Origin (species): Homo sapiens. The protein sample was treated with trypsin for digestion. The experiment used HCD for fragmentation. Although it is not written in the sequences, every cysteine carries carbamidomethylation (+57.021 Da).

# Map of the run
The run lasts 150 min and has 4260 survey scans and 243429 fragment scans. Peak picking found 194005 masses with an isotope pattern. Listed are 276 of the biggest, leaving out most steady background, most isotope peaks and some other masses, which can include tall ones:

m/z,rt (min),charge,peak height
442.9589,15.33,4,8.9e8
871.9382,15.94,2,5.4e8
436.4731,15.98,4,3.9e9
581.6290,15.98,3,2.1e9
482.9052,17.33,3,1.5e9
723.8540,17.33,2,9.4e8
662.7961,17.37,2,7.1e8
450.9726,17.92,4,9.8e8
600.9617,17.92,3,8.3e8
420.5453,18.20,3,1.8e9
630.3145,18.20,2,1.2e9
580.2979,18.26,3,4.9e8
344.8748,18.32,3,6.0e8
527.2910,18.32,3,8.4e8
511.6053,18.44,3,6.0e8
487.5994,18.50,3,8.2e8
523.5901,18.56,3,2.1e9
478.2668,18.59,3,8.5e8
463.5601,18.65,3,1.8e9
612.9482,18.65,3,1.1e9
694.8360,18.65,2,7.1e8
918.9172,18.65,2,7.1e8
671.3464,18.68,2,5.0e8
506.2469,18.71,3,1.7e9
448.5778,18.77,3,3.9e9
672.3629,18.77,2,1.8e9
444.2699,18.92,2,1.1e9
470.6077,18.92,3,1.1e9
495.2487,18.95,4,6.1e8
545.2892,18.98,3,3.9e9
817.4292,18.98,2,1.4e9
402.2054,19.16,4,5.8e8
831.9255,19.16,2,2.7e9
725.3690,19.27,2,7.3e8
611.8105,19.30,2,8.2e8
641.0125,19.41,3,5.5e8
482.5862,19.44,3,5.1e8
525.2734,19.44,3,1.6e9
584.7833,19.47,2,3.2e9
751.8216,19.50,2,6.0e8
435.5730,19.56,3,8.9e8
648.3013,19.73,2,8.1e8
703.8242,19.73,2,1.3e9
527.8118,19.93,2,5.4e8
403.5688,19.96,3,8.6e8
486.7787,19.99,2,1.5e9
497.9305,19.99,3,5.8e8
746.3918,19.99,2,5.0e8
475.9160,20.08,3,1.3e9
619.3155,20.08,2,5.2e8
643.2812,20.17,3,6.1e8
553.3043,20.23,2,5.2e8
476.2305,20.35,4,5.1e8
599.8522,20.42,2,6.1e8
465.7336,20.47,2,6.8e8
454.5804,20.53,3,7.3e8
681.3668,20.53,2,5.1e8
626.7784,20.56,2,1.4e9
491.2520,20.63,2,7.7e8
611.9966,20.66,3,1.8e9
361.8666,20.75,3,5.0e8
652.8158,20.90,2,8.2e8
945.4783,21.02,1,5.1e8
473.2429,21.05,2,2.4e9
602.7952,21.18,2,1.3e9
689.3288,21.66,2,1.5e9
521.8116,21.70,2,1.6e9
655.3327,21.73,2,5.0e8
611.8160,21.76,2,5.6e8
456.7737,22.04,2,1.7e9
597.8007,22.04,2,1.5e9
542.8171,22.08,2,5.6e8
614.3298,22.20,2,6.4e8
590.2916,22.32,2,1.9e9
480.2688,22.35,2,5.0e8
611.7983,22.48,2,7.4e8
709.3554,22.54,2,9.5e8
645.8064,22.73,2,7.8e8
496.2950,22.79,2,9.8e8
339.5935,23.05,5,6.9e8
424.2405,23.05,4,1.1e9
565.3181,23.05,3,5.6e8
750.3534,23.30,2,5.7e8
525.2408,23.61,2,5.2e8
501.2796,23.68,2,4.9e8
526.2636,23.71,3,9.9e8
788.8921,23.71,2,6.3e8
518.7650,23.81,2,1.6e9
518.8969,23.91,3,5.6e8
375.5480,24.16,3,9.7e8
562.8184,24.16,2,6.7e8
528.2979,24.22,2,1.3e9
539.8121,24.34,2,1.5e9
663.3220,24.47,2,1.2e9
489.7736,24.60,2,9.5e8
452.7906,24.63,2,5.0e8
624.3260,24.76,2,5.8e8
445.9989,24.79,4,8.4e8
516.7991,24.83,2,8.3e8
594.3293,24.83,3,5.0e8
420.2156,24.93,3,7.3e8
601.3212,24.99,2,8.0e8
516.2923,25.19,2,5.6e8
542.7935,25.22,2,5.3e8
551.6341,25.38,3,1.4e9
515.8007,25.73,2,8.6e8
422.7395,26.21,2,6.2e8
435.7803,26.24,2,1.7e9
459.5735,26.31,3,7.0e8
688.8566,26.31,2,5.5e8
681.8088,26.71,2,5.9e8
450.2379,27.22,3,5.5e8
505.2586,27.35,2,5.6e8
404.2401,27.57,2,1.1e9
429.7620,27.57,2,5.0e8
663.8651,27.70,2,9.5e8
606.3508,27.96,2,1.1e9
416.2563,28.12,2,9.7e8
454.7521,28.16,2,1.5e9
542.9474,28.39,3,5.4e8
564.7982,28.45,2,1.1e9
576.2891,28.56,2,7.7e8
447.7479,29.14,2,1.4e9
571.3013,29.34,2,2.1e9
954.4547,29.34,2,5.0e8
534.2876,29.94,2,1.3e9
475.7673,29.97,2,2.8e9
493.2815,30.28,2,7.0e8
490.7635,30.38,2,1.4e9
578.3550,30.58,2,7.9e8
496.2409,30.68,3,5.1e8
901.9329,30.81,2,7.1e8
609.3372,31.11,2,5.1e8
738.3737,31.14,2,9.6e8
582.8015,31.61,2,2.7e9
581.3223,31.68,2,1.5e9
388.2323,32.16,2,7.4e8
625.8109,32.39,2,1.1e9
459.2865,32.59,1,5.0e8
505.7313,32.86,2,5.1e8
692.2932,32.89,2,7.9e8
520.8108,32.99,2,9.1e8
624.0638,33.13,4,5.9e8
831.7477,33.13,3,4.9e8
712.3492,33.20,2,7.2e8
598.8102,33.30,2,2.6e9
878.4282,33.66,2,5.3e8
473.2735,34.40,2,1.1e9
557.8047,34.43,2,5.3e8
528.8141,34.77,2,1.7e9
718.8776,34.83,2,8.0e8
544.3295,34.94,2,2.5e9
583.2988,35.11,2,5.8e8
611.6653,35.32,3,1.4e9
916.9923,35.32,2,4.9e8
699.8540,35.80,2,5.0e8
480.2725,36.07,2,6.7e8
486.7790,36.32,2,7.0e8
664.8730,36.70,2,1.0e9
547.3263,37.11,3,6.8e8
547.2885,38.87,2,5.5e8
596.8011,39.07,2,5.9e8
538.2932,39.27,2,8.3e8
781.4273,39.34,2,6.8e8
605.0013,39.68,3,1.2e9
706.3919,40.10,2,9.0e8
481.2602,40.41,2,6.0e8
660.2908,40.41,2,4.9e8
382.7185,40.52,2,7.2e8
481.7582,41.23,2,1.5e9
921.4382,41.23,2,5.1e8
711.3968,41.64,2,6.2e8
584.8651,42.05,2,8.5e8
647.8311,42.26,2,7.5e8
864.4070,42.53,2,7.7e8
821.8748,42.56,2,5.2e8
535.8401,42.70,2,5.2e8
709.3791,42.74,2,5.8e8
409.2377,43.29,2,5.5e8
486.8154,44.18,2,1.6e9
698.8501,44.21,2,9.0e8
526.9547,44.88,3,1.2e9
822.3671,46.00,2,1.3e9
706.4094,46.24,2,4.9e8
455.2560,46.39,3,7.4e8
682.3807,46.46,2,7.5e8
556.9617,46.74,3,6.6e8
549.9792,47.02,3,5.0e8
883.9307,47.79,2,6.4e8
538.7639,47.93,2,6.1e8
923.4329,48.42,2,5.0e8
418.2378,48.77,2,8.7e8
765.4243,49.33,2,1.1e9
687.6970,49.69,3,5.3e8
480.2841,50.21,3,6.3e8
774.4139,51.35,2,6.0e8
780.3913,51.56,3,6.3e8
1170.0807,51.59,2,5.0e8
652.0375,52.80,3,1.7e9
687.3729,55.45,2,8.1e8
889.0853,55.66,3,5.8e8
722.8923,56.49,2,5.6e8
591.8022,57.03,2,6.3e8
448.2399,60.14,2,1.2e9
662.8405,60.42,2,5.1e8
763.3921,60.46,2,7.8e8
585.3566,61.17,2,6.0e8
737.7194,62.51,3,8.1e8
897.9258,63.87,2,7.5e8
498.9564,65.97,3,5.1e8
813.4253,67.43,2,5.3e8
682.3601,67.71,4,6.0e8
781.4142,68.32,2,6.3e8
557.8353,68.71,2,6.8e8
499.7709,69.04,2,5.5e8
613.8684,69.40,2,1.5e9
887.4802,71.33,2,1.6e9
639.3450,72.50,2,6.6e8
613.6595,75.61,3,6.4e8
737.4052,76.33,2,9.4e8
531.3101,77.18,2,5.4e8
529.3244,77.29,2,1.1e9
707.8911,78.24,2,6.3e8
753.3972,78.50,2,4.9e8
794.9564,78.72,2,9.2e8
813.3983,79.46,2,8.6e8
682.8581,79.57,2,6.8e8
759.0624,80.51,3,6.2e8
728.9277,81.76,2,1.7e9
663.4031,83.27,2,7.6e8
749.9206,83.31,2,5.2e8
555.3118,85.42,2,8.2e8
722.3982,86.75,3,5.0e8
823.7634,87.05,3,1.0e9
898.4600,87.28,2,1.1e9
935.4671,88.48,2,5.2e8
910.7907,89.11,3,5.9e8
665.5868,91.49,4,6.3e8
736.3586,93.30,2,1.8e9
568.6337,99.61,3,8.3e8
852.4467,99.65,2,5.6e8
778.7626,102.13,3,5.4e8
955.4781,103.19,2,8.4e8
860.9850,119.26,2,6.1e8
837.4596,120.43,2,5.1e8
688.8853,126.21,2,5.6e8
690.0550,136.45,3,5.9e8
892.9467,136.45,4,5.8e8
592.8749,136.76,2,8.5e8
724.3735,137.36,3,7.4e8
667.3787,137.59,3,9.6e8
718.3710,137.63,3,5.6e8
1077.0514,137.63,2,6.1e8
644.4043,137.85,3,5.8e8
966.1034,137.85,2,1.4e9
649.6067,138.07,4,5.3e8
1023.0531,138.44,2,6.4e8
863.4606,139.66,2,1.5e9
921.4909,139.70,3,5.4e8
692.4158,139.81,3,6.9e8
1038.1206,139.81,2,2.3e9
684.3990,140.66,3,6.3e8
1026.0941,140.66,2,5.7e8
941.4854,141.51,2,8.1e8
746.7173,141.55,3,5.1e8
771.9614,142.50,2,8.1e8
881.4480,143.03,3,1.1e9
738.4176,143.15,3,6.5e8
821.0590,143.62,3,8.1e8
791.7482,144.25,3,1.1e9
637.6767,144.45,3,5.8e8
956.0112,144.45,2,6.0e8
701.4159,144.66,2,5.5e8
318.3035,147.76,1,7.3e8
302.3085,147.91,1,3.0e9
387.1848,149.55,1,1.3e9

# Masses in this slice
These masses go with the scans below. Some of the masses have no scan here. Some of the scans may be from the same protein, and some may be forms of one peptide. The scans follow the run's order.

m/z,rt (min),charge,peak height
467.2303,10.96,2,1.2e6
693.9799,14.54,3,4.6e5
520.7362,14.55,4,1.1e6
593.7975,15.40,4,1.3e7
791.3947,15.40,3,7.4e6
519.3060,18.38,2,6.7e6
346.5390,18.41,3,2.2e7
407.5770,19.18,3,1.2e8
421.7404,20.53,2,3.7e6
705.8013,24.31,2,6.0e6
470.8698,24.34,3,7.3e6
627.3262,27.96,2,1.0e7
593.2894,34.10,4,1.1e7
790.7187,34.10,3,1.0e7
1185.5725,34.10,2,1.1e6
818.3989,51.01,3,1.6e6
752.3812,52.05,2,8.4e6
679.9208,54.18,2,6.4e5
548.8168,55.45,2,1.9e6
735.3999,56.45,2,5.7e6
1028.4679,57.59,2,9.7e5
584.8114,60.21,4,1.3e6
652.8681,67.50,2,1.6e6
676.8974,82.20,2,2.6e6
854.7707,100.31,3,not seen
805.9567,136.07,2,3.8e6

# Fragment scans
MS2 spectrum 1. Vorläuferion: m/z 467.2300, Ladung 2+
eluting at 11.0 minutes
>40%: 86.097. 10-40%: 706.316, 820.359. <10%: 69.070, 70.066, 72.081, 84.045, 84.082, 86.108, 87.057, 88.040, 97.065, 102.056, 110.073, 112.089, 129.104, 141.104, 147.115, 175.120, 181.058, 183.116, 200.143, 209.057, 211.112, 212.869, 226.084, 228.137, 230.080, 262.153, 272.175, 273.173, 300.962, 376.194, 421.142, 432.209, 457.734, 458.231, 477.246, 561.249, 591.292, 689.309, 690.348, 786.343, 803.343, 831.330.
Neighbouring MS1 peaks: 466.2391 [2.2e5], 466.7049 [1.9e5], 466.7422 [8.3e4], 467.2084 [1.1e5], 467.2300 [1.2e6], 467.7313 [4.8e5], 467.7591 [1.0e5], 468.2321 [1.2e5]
Fragment annotation: 86.097 is imm L/I, 87.057 is imm N, 88.040 is imm D, 112.089 is imm R-NH3, 175.120 is y(1), 200.143 is a(2), 211.112 is b(2)-NH3, 228.137 is b(2), 230.080 is int. ND, 262.153 is y(2), 376.194 is y(3), 477.246 is y(4), 591.292 is y(5), 706.316 is y(6), 803.343 is y(7)-NH3, 820.359 is y(7)
First choice: INDNTNSR
Assignment confidence: very high
Protein: Transmembrane emp24 domain-containing protein 2 (TMED2, Q15363)

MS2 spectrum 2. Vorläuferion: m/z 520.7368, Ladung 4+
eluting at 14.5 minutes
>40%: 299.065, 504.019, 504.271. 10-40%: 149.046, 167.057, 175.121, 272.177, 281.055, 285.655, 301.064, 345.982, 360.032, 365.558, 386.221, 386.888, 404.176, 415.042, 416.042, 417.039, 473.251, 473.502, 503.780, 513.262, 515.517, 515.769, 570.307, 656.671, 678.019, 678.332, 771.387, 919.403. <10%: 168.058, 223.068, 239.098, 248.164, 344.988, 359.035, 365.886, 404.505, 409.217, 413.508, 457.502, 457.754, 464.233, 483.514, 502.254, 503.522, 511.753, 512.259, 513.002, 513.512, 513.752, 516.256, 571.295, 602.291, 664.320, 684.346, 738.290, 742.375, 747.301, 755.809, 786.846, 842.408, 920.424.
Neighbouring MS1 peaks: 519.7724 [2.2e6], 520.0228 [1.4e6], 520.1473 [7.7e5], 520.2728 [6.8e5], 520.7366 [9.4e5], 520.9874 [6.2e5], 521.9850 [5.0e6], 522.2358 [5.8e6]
Fragment annotation: 175.121 is y(1), 272.177 is y(2), 285.655 is y(5)(2+), 386.221 is y(3), 413.508 is b(10)(3+), 473.251 is y(4), 570.307 is y(5), 684.346 is y(6), 747.301 is b(13)-NH3(2+), 755.809 is b(13)(2+), 771.387 is y(7), 786.846 is y(14)(2+), 842.408 is y(8)
First choice: CPLHSCVSCHASNPSNPR
Assignment confidence: very high
Protein: Histone-lysine N-methyltransferase NSD2 (NSD2, O96028)

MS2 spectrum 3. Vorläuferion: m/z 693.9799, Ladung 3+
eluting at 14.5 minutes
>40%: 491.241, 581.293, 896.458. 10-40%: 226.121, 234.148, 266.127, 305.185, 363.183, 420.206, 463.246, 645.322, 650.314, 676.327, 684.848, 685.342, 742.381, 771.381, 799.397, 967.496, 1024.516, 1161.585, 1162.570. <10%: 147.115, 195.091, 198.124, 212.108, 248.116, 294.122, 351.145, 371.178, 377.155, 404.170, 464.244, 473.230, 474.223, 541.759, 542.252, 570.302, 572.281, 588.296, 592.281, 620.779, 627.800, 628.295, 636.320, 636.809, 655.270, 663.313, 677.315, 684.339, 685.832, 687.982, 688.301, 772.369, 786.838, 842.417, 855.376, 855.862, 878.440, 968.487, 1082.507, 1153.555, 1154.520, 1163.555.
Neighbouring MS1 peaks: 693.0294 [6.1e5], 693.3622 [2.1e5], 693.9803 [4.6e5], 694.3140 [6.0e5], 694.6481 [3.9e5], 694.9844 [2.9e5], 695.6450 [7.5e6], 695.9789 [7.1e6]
The same neutral mass as scan 2, in a different charge state and at about the same time. The peaks in common include that scan's y(5), y(6), y(7), y(8) and y(14)(2+).
Fragment annotation: 371.178 is b(3), 570.302 is y(5), 655.270 is b(11)(2+), 663.313 is y(12)(2+), 684.339 is y(6), 688.301 is precursor-NH3(3+), 771.381 is y(7), 786.838 is y(14)(2+), 842.417 is y(8), 855.376 is y(15)(2+)
First choice: CPLHSCVSCHASNPSNPR
Assignment confidence: high
Protein: Histone-lysine N-methyltransferase NSD2 (NSD2, O96028)

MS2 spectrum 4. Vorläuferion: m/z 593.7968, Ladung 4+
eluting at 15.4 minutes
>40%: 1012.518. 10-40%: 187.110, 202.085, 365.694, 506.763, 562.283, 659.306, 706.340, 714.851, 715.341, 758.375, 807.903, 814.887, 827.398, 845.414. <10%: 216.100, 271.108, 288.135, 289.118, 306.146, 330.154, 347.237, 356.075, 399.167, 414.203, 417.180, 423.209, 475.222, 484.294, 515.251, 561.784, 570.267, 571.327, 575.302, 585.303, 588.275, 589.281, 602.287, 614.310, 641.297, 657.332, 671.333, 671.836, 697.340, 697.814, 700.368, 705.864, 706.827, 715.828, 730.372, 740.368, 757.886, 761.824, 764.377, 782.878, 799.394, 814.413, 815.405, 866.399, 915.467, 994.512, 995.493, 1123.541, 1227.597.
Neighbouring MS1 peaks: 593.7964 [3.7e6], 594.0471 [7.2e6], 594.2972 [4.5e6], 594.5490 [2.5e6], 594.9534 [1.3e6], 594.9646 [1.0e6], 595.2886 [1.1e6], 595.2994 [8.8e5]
Fragment annotation: 187.110 is int. VS, 202.085 is int. SN, 216.100 is int. SQ, 271.108 is int. SNS-H2O, 289.118 is int. SNS, 330.154 is b(7)(2+), 347.237 is y(3), 414.203 is b(9)-H2O(2+), 417.180 is int. SNSQ, 423.209 is b(9)(2+), 484.294 is y(4), 506.763 is y(9)(2+), 515.251 is b(5), 561.784 is y(10)-H2O(2+), 562.283 is y(10)-NH3(2+), 571.327 is y(5), 602.287 is b(6), 614.310 is y(11)(2+), 641.297 is b(7)-H2O, 659.306 is b(7), 671.333 is y(12)(2+), 671.836 is b(14)-H2O(2+), 700.368 is y(6), 706.340 is y(13)-NH3(2+), 714.851 is y(13)(2+), 740.368 is b(8)-H2O, 758.375 is b(8), 764.377 is y(14)(2+), 799.394 is y(15)-NH3(2+), 807.903 is y(15)(2+), 814.413 is y(7), 827.398 is b(9)-H2O, 845.414 is b(9), 915.467 is y(8), 994.512 is y(9)-H2O, 995.493 is y(9)-NH3, 1012.518 is y(9), 1123.541 is y(10)-NH3, 1227.597 is y(11)
First choice: AGKEESGVSVSNSQPTNESHSIK
Assignment confidence: very high
Protein: Equilibrative nucleoside transporter 1 (SLC29A1, Q99808)

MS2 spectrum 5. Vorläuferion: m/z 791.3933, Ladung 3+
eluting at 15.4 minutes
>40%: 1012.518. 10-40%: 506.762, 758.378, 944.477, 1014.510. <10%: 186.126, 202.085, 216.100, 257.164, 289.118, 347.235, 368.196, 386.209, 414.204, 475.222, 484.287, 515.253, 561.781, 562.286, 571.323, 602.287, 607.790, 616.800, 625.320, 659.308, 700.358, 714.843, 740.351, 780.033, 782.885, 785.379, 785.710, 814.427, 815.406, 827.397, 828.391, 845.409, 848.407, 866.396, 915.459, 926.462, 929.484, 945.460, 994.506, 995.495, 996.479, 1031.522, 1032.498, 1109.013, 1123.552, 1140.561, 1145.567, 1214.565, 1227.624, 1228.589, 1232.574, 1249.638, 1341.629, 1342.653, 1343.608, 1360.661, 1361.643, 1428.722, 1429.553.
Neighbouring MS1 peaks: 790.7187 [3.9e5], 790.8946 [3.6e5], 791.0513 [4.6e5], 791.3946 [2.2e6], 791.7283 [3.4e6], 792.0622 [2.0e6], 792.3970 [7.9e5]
Same neutral mass as scan 4, at another charge and at about the same time. Recurring here: that scan's y(5), y(6), y(7), y(8), y(9), y(9)(2+), y(11) and y(13)(2+).
Fragment annotation: 186.126 is int. GK, 202.085 is int. SN, 216.100 is int. SQ, 257.164 is b(3), 289.118 is int. SNS, 347.235 is y(3), 368.196 is b(4)-H2O, 386.209 is b(4), 414.204 is b(9)-H2O(2+), 484.287 is y(4), 506.762 is y(9)(2+), 515.253 is b(5), 561.781 is y(10)-H2O(2+), 562.286 is y(10)-NH3(2+), 571.323 is y(5), 602.287 is b(6), 607.790 is b(13)-H2O(2+), 616.800 is b(13)(2+), 659.308 is b(7), 700.358 is y(6), 714.843 is y(13)(2+), 740.351 is b(8)-H2O, 758.378 is b(8), 785.379 is precursor-H2O(3+), 785.710 is precursor-NH3(3+), 814.427 is y(7), 827.397 is b(9)-H2O, 828.391 is b(17)-NH3(2+), 845.409 is b(9), 848.407 is y(16)-H2O(2+), 915.459 is y(8), 926.462 is b(10)-H2O, 944.477 is b(10), 994.506 is y(9)-H2O, 995.495 is y(9)-NH3, 1012.518 is y(9), 1031.522 is b(11), 1123.552 is y(10)-NH3, 1140.561 is y(10), 1145.567 is b(12), 1214.565 is b(13)-H2O, 1227.624 is y(11), 1232.574 is b(13), 1341.629 is y(12), 1342.653 is b(14)-H2O, 1343.608 is b(14)-NH3, 1360.661 is b(14)
First choice: AGKEESGVSVSNSQPTNESHSIK
Assignment confidence: very high
Protein: Equilibrative nucleoside transporter 1 (SLC29A1, Q99808)

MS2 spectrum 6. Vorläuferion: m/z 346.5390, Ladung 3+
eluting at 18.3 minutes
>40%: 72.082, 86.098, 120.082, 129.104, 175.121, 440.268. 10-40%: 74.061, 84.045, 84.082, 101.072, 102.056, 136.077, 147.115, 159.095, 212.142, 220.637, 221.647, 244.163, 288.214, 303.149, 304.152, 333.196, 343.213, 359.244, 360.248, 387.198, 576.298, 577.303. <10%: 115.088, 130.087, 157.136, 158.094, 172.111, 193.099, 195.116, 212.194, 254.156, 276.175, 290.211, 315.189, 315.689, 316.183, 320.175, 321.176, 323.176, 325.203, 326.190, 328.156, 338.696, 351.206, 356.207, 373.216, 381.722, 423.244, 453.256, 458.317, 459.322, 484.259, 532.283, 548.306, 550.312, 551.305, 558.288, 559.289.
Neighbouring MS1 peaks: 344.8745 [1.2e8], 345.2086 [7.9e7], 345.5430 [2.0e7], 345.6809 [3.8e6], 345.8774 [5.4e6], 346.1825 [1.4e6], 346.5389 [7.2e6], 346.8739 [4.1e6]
Fragment annotation: 84.045 is imm Q-NH3, 84.082 is imm K-NH3, 101.072 is imm Q, 120.082 is imm F, 158.094 is y(1)-NH3, 172.111 is y(3)(2+), 175.121 is y(1), 220.637 is y(4)(2+), 276.175 is b(2), 323.176 is int. PPQ, 325.203 is y(3)-H2O, 326.190 is y(3)-NH3, 333.196 is y(6)(2+), 343.213 is y(3), 356.207 is b(3)-NH3, 381.722 is y(7)(2+), 423.244 is b(8)-H2O(2+), 440.268 is y(4), 453.256 is b(4)-NH3, 551.305 is y(5)-NH3
First choice: FKPPQPPAR
Assignment confidence: very high
Protein: Eukaryotic translation initiation factor 3 subunit H (EIF3H, O15372)

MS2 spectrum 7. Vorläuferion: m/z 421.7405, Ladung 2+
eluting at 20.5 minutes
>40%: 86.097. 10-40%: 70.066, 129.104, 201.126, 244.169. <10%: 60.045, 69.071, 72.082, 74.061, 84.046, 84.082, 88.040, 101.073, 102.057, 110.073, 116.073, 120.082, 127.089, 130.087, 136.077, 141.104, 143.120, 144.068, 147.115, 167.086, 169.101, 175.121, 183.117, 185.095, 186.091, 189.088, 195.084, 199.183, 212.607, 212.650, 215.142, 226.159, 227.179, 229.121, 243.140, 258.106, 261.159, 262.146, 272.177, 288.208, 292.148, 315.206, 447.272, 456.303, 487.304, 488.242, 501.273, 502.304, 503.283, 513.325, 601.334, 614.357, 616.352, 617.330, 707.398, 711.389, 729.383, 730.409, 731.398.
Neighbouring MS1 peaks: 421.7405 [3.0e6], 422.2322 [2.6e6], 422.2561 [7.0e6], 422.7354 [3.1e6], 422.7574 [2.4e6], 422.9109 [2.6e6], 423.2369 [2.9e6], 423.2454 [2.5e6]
Fragment annotation: 70.066 is imm P, 84.046 is imm E-H2O, 84.082 is imm K-NH3, 86.097 is imm L/I, 88.040 is imm D, 102.057 is imm E, 129.104 is y(1)-H2O, 130.087 is y(1)-NH3, 147.115 is y(1), 201.126 is a(2), 226.159 is y(2)-H2O, 229.121 is b(2), 244.169 is y(2), 315.206 is y(3), 501.273 is y(5), 614.357 is y(6), 729.383 is y(7)
First choice: IDIGEAPK
Assignment confidence: very high
Protein: Transmembrane emp24 domain-containing protein 2 (TMED2, Q15363)

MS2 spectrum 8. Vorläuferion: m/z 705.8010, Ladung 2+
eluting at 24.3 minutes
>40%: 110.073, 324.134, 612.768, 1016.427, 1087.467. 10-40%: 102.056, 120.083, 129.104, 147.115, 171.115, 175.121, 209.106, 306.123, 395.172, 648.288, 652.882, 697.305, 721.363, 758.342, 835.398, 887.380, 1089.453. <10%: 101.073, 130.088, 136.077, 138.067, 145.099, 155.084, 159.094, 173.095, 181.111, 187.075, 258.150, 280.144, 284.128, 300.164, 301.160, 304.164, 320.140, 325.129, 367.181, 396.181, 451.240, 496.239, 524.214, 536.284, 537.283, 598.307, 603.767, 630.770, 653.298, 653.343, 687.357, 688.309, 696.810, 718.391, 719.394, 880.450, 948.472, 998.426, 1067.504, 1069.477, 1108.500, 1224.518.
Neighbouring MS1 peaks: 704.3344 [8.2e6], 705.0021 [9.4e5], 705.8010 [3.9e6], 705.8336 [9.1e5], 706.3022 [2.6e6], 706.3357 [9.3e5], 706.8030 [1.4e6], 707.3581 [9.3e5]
Fragment annotation: 102.056 is imm E, 110.073 is imm H, 120.083 is imm F, 175.121 is y(1), 181.111 is int. AH-CO, 187.075 is b(2), 209.106 is int. AH, 280.144 is int. AHA, 304.164 is y(2), 306.123 is b(3)-H2O, 324.134 is b(3), 395.172 is b(4), 451.240 is y(3), 524.214 is b(5), 598.307 is y(4), 603.767 is y(9)-H2O(2+), 612.768 is y(9)(2+), 648.288 is y(10)(2+), 758.342 is y(5), 887.380 is y(6), 998.426 is y(7)-H2O, 1016.427 is y(7), 1087.467 is y(8), 1224.518 is y(9)
First choice: DAHAEECFFER
Assignment confidence: very high
Protein: Transmembrane emp24 domain-containing protein 2 (TMED2, Q15363)

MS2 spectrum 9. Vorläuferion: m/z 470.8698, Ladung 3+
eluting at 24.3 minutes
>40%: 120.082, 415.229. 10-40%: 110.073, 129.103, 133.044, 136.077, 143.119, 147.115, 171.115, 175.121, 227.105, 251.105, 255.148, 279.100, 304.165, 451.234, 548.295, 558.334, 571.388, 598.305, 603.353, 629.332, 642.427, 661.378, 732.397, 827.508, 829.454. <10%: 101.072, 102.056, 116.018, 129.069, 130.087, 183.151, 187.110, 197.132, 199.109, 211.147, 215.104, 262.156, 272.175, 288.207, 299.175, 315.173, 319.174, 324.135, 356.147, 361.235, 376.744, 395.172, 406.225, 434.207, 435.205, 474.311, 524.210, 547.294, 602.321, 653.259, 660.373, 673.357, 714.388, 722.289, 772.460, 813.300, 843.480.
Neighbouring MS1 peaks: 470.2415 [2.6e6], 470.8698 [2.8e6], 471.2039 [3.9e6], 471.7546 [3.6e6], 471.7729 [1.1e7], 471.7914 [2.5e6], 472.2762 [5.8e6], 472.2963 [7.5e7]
The same neutral mass as scan 8, in a different charge state and at about the same time. Shared peaks include that scan's b(3), b(4), b(5), y(1), y(2), y(3) and y(4).
Fragment annotation: 102.056 is imm E, 110.073 is imm H, 120.082 is imm F, 133.044 is imm C(cam), 175.121 is y(1), 304.165 is y(2), 324.135 is b(3), 395.172 is b(4), 434.207 is y(3)-NH3, 451.234 is y(3), 524.210 is b(5), 598.305 is y(4), 653.259 is b(6), 813.300 is b(7)
First choice: DAHAEECFFER
Assignment confidence: very high
Protein: Transmembrane emp24 domain-containing protein 2 (TMED2, Q15363)

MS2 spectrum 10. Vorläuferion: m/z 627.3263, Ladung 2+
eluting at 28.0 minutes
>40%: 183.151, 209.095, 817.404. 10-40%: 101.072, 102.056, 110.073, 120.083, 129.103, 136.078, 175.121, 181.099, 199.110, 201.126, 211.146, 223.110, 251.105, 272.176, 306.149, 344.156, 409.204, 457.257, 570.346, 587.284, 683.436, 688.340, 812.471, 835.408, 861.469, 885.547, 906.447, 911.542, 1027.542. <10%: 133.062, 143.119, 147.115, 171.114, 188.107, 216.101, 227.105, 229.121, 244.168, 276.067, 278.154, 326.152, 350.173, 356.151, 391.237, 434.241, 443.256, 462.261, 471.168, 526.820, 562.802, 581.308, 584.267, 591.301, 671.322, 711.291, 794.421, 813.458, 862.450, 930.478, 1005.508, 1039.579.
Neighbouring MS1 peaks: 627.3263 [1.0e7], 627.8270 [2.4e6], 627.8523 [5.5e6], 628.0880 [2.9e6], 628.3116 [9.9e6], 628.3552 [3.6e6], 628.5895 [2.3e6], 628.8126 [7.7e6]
Fragment annotation: 102.056 is a(1), 129.103 is y(1)-H2O, 147.115 is y(1), 199.110 is a(2), 209.095 is b(2)-H2O, 227.105 is b(2), 306.149 is b(3)-H2O, 356.151 is int. PEE, 409.204 is y(7)(2+), 462.261 is y(4), 562.802 is y(10)(2+), 584.267 is int. PEEDL, 591.301 is y(5), 817.404 is y(7), 1027.542 is y(9)
First choice: EPPLPEEDLSK
Assignment confidence: very high
Protein: Eukaryotic translation initiation factor 3 subunit H (EIF3H, O15372)

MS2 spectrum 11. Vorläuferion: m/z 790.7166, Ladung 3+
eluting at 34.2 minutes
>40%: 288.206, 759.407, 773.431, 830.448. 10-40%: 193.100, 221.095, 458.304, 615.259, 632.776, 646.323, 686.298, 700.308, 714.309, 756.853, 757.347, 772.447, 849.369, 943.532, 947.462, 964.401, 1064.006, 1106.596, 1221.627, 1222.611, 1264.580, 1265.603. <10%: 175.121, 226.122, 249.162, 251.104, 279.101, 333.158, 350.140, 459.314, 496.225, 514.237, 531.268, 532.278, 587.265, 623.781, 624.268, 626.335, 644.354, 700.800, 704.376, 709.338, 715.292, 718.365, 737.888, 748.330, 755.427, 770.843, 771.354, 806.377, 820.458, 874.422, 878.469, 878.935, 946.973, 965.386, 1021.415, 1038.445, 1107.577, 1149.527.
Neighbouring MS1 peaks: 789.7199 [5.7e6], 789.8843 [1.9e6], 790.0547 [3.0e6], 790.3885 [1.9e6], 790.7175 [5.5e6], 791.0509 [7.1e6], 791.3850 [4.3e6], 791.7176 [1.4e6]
Fragment annotation: 175.121 is y(1), 193.100 is a(2), 221.095 is b(2), 251.104 is int. YD-CO, 279.101 is int. YD, 288.206 is y(2), 350.140 is b(3), 532.278 is y(4), 587.265 is a(5), 615.259 is b(5), 632.776 is b(11)(2+), 646.323 is y(5), 686.298 is b(6), 714.309 is b(12)(2+), 759.407 is y(6), 770.843 is b(13)(2+), 806.377 is b(14)(2+), 830.448 is y(7), 849.369 is b(7), 943.532 is y(8), 946.973 is y(16)(2+), 964.401 is b(8), 1021.415 is b(9), 1106.596 is y(9), 1221.627 is y(10)
First choice: GYEQHAYDGKDYIALNEDLR
Assignment confidence: very high
Protein: Putative HLA class I histocompatibility antigen, alpha chain H (HLA-H, P01893)

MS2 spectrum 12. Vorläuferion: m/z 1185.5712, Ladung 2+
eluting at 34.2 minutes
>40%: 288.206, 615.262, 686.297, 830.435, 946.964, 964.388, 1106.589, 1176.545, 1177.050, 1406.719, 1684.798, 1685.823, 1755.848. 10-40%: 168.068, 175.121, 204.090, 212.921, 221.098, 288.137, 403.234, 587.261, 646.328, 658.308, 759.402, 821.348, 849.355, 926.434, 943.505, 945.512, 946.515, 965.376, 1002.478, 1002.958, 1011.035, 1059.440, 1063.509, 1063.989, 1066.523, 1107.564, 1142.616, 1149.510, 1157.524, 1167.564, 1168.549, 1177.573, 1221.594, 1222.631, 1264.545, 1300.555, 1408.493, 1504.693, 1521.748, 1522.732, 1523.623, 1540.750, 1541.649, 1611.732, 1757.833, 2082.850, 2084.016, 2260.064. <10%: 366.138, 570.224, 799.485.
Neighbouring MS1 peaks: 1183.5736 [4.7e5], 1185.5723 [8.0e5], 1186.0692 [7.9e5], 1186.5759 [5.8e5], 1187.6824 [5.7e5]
The same neutral mass as scan 11, in a different charge state and at about the same time. The peaks in common include scan 11's b(7), b(8), y(1), y(2), y(6), y(7), y(9) and y(16)(2+).
Fragment annotation: 175.121 is y(1), 288.206 is y(2), 403.234 is y(3), 587.261 is a(5), 615.262 is b(5), 686.297 is b(6), 759.402 is y(6), 830.435 is y(7), 849.355 is b(7), 943.505 is y(8), 946.964 is y(16)(2+), 964.388 is b(8), 1002.478 is y(17)-NH3(2+), 1066.523 is y(18)-H2O(2+), 1106.589 is y(9), 1149.510 is b(10), 1176.545 is precursor-H2O(2+), 1177.050 is precursor-NH3(2+), 1221.594 is y(10), 1264.545 is b(11), 1406.719 is y(12), 1521.748 is y(13), 1523.623 is b(13)-NH3, 1611.732 is b(14), 1684.798 is y(14), 1755.848 is y(15)
First choice: GYEQHAYDGKDYIALNEDLR
Assignment confidence: very high
Protein: Putative HLA class I histocompatibility antigen, alpha chain H (HLA-H, P01893)

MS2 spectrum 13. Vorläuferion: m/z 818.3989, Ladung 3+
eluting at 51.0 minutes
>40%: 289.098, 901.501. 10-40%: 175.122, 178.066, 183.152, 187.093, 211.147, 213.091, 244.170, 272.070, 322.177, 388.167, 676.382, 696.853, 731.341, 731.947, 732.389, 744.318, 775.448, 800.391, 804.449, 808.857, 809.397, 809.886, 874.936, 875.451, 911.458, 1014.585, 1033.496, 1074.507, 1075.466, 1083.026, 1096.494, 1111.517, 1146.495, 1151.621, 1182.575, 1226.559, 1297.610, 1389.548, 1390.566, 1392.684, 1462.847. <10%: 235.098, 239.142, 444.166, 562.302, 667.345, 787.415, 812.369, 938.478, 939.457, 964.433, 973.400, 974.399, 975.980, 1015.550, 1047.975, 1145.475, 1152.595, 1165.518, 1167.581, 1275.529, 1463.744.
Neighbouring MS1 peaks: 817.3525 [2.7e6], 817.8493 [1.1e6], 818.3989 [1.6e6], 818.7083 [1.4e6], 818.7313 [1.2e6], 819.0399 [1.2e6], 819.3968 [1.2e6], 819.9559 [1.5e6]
Fragment annotation: 175.122 is y(1), 272.070 is b(2)-NH3, 289.098 is b(2), 388.167 is b(3), 562.302 is y(5)-NH3, 676.382 is y(6), 787.415 is y(7)-NH3, 804.449 is y(7), 812.369 is precursor-H2O(3+), 901.501 is y(8), 911.458 is y(16)(2+), 975.980 is y(17)(2+), 1014.585 is y(9), 1033.496 is y(18)(2+), 1074.507 is y(19)-NH3(2+), 1083.026 is y(19)(2+), 1151.621 is y(10)
First choice: CQVDETEEPDVHLPQPYAVAR
Assignment confidence: very high
Protein: Transmembrane protein adipocyte-associated 1 (TPRA1, Q86W33)

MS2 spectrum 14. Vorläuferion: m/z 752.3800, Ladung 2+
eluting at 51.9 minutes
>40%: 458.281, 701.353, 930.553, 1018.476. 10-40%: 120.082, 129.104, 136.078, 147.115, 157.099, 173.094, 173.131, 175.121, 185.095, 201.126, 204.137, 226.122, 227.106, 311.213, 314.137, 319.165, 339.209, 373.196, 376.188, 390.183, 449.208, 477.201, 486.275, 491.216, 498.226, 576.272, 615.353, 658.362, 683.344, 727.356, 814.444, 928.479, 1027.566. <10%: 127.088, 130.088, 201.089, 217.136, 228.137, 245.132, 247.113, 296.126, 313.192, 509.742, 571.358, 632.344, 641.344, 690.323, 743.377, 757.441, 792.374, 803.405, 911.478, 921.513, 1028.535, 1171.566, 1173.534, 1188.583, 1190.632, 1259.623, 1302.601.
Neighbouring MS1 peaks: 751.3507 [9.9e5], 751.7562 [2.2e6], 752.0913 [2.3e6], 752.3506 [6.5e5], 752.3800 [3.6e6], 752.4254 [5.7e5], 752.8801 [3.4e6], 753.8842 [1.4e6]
Fragment annotation: 120.082 is imm F, 175.121 is y(1), 217.136 is a(2), 245.132 is b(2), 373.196 is b(4), 458.281 is a(5), 486.275 is b(5), 509.742 is y(9)(2+), 632.344 is y(6), 743.377 is precursor-H2O(2+), 792.374 is y(7), 1018.476 is y(9), 1171.566 is y(11)-NH3, 1188.583 is y(11), 1259.623 is y(12)
First choice: FPAGIPECGTDALR
Assignment confidence: moderate
Protein: Valine--tRNA ligase (VARS1, P26640), if the peptide is right

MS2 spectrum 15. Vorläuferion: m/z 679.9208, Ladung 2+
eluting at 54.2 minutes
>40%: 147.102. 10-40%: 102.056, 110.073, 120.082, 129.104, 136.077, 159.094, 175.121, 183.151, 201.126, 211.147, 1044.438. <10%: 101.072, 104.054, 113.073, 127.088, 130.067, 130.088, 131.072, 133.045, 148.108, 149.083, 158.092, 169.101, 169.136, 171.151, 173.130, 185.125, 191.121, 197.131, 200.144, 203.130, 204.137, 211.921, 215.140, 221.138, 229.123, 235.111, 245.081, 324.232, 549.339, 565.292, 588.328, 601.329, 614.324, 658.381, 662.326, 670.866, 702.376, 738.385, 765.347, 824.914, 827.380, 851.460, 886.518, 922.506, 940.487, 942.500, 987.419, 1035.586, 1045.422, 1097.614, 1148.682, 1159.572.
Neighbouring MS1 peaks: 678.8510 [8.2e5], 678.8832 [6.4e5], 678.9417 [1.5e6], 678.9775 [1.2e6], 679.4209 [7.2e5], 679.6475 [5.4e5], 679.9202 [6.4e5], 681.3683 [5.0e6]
Fragment annotation: 110.073 is imm H, 130.088 is y(1)-NH3, 183.151 is a(2), 204.137 is y(2), 211.147 is b(2), 324.232 is b(3), 601.329 is y(7), 738.385 is y(8), 851.460 is y(9), 922.506 is y(10), 1035.586 is y(11), 1148.682 is y(12)
First choice: PLLLALHGPSGVGK
Assignment confidence: high
Protein: Torsin-4A (TOR4A, Q9NXH8)

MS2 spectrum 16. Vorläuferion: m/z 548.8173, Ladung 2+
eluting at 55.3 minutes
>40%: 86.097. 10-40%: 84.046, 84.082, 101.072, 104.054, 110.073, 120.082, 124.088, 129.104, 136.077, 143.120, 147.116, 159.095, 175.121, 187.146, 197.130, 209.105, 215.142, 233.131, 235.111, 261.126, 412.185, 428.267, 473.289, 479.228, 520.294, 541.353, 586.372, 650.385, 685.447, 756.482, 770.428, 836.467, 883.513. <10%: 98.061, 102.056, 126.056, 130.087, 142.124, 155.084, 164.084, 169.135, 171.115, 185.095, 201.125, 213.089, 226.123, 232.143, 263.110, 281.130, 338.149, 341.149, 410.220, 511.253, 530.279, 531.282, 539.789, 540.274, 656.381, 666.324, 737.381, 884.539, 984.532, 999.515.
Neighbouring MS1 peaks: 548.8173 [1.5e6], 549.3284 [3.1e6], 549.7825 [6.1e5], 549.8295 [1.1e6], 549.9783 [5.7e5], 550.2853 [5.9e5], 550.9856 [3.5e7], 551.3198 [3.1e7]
Fragment annotation: 84.046 is imm Q-NH3, 86.097 is imm L/I, 101.072 is imm Q, 175.121 is y(1), 185.095 is a(2), 213.089 is b(2), 232.143 is y(2), 341.149 is b(3), 412.185 is b(4), 473.289 is y(5), 511.253 is b(5), 586.372 is y(6), 685.447 is y(7), 756.482 is y(8), 884.539 is y(9)
First choice: DPQAVLGALGR
Assignment confidence: very high
Protein: Valine--tRNA ligase (VARS1, P26640)

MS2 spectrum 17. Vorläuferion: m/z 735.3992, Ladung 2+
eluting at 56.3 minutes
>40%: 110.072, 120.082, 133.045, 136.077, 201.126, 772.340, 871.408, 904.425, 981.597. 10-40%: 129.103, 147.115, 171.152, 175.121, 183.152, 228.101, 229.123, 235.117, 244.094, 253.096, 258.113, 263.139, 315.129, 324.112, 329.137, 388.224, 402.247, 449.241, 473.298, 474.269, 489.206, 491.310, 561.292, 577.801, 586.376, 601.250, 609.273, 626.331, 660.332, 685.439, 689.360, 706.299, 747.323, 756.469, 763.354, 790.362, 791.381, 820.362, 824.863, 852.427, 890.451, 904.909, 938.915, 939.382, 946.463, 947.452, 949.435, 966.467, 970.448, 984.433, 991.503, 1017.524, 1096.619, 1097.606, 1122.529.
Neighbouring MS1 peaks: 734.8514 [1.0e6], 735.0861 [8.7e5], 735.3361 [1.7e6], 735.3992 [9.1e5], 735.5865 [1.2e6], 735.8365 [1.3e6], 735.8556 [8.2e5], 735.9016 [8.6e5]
Relative to scan 16, the neutral mass is about 373.16 Da heavier. Shared peaks include that scan's y(1), y(6), y(7) and y(8).
Fragment annotation: 175.121 is y(1), 228.101 is b(3)-H2O, 489.206 is b(5), 491.310 is y(10)(2+), 586.376 is y(6), 685.439 is y(7), 756.469 is y(8), 981.597 is y(10), 1096.619 is y(11)
First choice: SSAQDPQAVLGALGR
Assignment confidence: high
Protein: Valine--tRNA ligase (VARS1, P26640)

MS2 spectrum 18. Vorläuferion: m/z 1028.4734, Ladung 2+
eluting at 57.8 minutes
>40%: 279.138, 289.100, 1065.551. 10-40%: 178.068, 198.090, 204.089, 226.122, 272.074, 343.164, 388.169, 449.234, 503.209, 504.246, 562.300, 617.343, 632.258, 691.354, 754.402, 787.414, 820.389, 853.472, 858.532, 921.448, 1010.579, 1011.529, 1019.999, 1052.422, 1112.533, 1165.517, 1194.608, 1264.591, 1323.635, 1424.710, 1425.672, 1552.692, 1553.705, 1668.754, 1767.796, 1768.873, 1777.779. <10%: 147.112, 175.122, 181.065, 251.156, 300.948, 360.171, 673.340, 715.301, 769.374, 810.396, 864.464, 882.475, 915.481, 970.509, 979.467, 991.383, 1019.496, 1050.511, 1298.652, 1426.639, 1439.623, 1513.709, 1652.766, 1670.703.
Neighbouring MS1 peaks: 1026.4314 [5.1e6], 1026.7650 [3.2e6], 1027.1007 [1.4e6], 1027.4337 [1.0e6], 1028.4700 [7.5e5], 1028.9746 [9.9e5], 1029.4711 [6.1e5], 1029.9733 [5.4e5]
Against scan 13, the neutral mass is about 397.24 Da lighter. The peaks in common include scan 13's b(2) and b(3). Moved by the same mass: that scan's y(6) to 279.138 (y(2) here), y(8) to 504.246 (y(4) here), y(9) to 617.343 (y(5) here).
Fragment annotation: 226.122 is int. PQ, 272.074 is b(2)-NH3, 279.138 is y(2), 289.100 is b(2), 343.164 is int. QVD, 360.171 is a(3), 388.169 is b(3), 504.246 is y(4), 562.300 is int. PDVHL, 617.343 is y(5), 754.402 is y(6), 853.472 is y(7), 991.383 is b(8), 1065.551 is y(9), 1194.608 is y(10), 1323.635 is y(11), 1424.710 is y(12), 1552.692 is b(13), 1553.705 is y(13), 1668.754 is y(14), 1767.796 is y(15), 1777.779 is b(15)
First choice: CQVDETEEPDVHLPQPY
Assignment confidence: high
Protein: Transmembrane protein adipocyte-associated 1 (TPRA1, Q86W33)

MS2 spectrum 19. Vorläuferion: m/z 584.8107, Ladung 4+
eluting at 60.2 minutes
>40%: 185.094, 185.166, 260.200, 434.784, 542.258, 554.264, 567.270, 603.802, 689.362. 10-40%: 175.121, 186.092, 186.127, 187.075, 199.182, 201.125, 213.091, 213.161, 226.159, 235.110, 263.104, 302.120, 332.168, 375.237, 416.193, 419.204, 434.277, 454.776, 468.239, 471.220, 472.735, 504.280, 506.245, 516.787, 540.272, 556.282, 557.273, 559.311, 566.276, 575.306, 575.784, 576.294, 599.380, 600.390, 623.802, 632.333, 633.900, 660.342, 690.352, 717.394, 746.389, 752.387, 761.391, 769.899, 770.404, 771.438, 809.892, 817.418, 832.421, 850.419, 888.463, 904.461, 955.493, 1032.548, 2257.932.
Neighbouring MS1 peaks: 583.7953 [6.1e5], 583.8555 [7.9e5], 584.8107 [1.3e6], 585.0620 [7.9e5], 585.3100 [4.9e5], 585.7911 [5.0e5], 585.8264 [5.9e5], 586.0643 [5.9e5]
Fragment annotation: 175.121 is y(1), 375.237 is y(3), 416.193 is b(7)(2+), 472.735 is b(8)(2+), 504.280 is y(4), 554.264 is b(9)(2+), 575.306 is y(5), 603.802 is b(10)(2+), 632.333 is y(6), 660.342 is b(11)(2+), 689.362 is y(7), 817.418 is y(9), 904.461 is y(10)
First choice: SHHFHNAIYVLLSGAGGAEVTR
Assignment confidence: very high
Protein: Torsin-4A (TOR4A, Q9NXH8)

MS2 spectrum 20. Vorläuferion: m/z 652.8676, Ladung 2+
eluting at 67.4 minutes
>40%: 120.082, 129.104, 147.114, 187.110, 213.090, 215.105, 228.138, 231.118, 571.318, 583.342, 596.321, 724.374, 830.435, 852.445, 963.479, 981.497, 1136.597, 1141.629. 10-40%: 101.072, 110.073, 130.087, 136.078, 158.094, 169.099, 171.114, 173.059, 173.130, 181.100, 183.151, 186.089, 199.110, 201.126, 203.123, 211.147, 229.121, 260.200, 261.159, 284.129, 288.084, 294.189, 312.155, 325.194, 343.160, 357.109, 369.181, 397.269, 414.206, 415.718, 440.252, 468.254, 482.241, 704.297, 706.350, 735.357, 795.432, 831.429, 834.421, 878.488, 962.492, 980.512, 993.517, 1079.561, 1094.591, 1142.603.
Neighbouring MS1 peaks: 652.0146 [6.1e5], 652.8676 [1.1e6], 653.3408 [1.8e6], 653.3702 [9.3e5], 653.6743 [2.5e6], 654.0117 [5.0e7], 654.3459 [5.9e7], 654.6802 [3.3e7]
Fragment annotation: 129.104 is y(1)-H2O, 130.087 is y(1)-NH3, 136.078 is imm Y, 147.114 is y(1), 183.151 is a(2), 211.147 is b(2), 261.159 is y(2), 294.189 is b(3)-H2O, 596.321 is y(10)(2+), 993.517 is y(8), 1094.591 is y(9)
First choice: LPTDYLVEINK
Assignment confidence: high
Protein: Utrophin (UTRN, P46939)

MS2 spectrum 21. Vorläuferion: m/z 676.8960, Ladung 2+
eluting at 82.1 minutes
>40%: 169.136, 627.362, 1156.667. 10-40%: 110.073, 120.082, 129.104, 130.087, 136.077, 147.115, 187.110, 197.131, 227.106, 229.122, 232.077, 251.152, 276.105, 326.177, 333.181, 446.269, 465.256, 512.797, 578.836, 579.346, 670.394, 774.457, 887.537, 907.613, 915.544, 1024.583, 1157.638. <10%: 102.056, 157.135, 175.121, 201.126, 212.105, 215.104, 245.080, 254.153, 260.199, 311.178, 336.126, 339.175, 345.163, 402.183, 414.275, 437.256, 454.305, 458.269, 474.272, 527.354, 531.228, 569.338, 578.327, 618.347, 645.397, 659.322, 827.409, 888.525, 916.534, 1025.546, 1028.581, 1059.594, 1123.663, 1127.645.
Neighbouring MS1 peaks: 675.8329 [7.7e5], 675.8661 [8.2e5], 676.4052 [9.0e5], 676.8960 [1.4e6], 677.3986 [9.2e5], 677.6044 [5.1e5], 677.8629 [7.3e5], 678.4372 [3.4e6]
Fragment annotation: 120.082 is imm F, 169.136 is a(2), 175.121 is y(1), 197.131 is b(2), 578.836 is y(11)(2+), 618.347 is y(12)-H2O(2+), 627.362 is y(12)(2+), 915.544 is y(8), 1059.594 is y(10), 1156.667 is y(11)
First choice: VPPGSPVVNALFR
Assignment confidence: moderate
Protein: Inositol-3-phosphate synthase 1 (ISYNA1, Q9NPH2), if the peptide is right

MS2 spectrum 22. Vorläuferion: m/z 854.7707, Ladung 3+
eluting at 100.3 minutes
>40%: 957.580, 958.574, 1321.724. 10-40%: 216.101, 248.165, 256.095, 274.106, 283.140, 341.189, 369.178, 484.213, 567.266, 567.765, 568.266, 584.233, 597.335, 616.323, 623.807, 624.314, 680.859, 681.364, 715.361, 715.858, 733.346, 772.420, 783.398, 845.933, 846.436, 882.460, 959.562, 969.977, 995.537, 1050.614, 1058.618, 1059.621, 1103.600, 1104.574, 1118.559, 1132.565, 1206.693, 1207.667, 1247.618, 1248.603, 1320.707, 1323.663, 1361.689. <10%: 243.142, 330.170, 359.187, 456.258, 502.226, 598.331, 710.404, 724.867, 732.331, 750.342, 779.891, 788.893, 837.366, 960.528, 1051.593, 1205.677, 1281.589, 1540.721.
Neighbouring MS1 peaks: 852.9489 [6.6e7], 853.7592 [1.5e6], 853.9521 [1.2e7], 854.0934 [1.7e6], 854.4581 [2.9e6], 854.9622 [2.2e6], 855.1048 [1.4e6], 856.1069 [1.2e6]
Fragment annotation: none
First choice: no reliable match

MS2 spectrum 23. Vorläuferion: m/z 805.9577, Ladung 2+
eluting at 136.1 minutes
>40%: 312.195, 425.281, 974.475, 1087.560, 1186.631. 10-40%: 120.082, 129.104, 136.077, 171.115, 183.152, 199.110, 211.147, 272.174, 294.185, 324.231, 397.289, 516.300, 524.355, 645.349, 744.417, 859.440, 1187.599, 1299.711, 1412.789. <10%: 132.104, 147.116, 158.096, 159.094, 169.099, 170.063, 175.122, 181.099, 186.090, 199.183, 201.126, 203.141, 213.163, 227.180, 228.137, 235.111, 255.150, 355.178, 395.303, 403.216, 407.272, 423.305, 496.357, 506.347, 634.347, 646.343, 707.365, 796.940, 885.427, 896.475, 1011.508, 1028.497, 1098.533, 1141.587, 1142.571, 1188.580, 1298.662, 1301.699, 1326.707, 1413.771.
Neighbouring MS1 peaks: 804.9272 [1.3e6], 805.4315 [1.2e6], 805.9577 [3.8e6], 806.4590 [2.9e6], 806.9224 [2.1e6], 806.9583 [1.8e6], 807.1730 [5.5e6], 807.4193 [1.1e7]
Fragment annotation: 158.096 is y(1)-NH3, 171.115 is a(2), 175.122 is y(1), 181.099 is b(2)-H2O, 183.152 is int. PL-CO, 199.110 is b(2), 211.147 is int. PL, 213.163 is int. LV, 255.150 is y(2)-NH3, 272.174 is y(2), 294.185 is b(3)-H2O, 312.195 is b(3), 324.231 is int. PLL, 403.216 is y(3), 407.272 is b(4)-H2O, 425.281 is b(4), 496.357 is a(5), 506.347 is b(5)-H2O, 516.300 is y(4), 524.355 is b(5), 645.349 is y(5), 744.417 is y(6), 796.940 is precursor-H2O(2+), 859.440 is y(7), 974.475 is y(8), 1087.560 is y(9), 1186.631 is y(10), 1299.711 is y(11), 1412.789 is y(12)
First choice: TPLLVLDDVELMPR
Assignment confidence: very high
Protein: Torsin-4A (TOR4A, Q9NXH8)

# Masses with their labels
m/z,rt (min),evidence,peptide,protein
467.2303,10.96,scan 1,INDNTNSR,TMED2
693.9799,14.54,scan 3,CPLHSCVSCHASNPSNPR,NSD2
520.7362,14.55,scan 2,CPLHSCVSCHASNPSNPR,NSD2
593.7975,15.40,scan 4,AGKEESGVSVSNSQPTNESHSIK,SLC29A1
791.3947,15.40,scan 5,AGKEESGVSVSNSQPTNESHSIK,SLC29A1
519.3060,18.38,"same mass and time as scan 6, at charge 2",FKPPQPPAR,EIF3H
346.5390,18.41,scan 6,FKPPQPPAR,EIF3H
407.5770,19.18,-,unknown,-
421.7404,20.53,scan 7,IDIGEAPK,TMED2
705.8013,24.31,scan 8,DAHAEECFFER,TMED2
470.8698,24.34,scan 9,DAHAEECFFER,TMED2
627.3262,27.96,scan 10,EPPLPEEDLSK,EIF3H
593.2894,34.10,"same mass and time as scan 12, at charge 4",GYEQHAYDGKDYIALNEDLR,HLA-H
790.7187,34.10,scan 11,GYEQHAYDGKDYIALNEDLR,HLA-H
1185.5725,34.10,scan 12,GYEQHAYDGKDYIALNEDLR,HLA-H
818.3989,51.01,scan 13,CQVDETEEPDVHLPQPYAVAR,TPRA1
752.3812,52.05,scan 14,FPAGIPECGTDALR (uncertain),"VARS1, if the peptide is right"
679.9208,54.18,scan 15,PLLLALHGPSGVGK,TOR4A
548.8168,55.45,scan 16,DPQAVLGALGR,VARS1
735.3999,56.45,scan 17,SSAQDPQAVLGALGR,VARS1
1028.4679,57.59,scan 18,CQVDETEEPDVHLPQPY,TPRA1
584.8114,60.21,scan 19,SHHFHNAIYVLLSGAGGAEVTR,TOR4A
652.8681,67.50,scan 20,LPTDYLVEINK,UTRN
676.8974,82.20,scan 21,VPPGSPVVNALFR (uncertain),"ISYNA1, if the peptide is right"
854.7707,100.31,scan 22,unknown,-
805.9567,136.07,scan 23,TPLLVLDDVELMPR,TOR4A

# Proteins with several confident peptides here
- Scans 1, 7, 8 and 9: 3 peptides of Transmembrane emp24 domain-containing protein 2 (TMED2, Q15363). These scans cover residues 26-36, 110-117 and 161-168 of its 201 residues.
- Scans 6 and 10: 2 peptides of Eukaryotic translation initiation factor 3 subunit H (EIF3H, O15372). These scans cover residues 293-303 and 305-313 of its 352 residues.
- Scans 13 and 18: 2 peptides of Transmembrane protein adipocyte-associated 1 (TPRA1, Q86W33). These scans cover residues 296-316 of its 373 residues.
- Scans 15, 19 and 23: 3 peptides of Torsin-4A (TOR4A, Q9NXH8). These scans cover residues 187-200, 260-273 and 288-309 of its 423 residues.
- Scans 16 and 17: 2 peptides of Valine--tRNA ligase (VARS1, P26640). These scans cover residues 123-137 of its 1264 residues. Scan 14 may belong here too.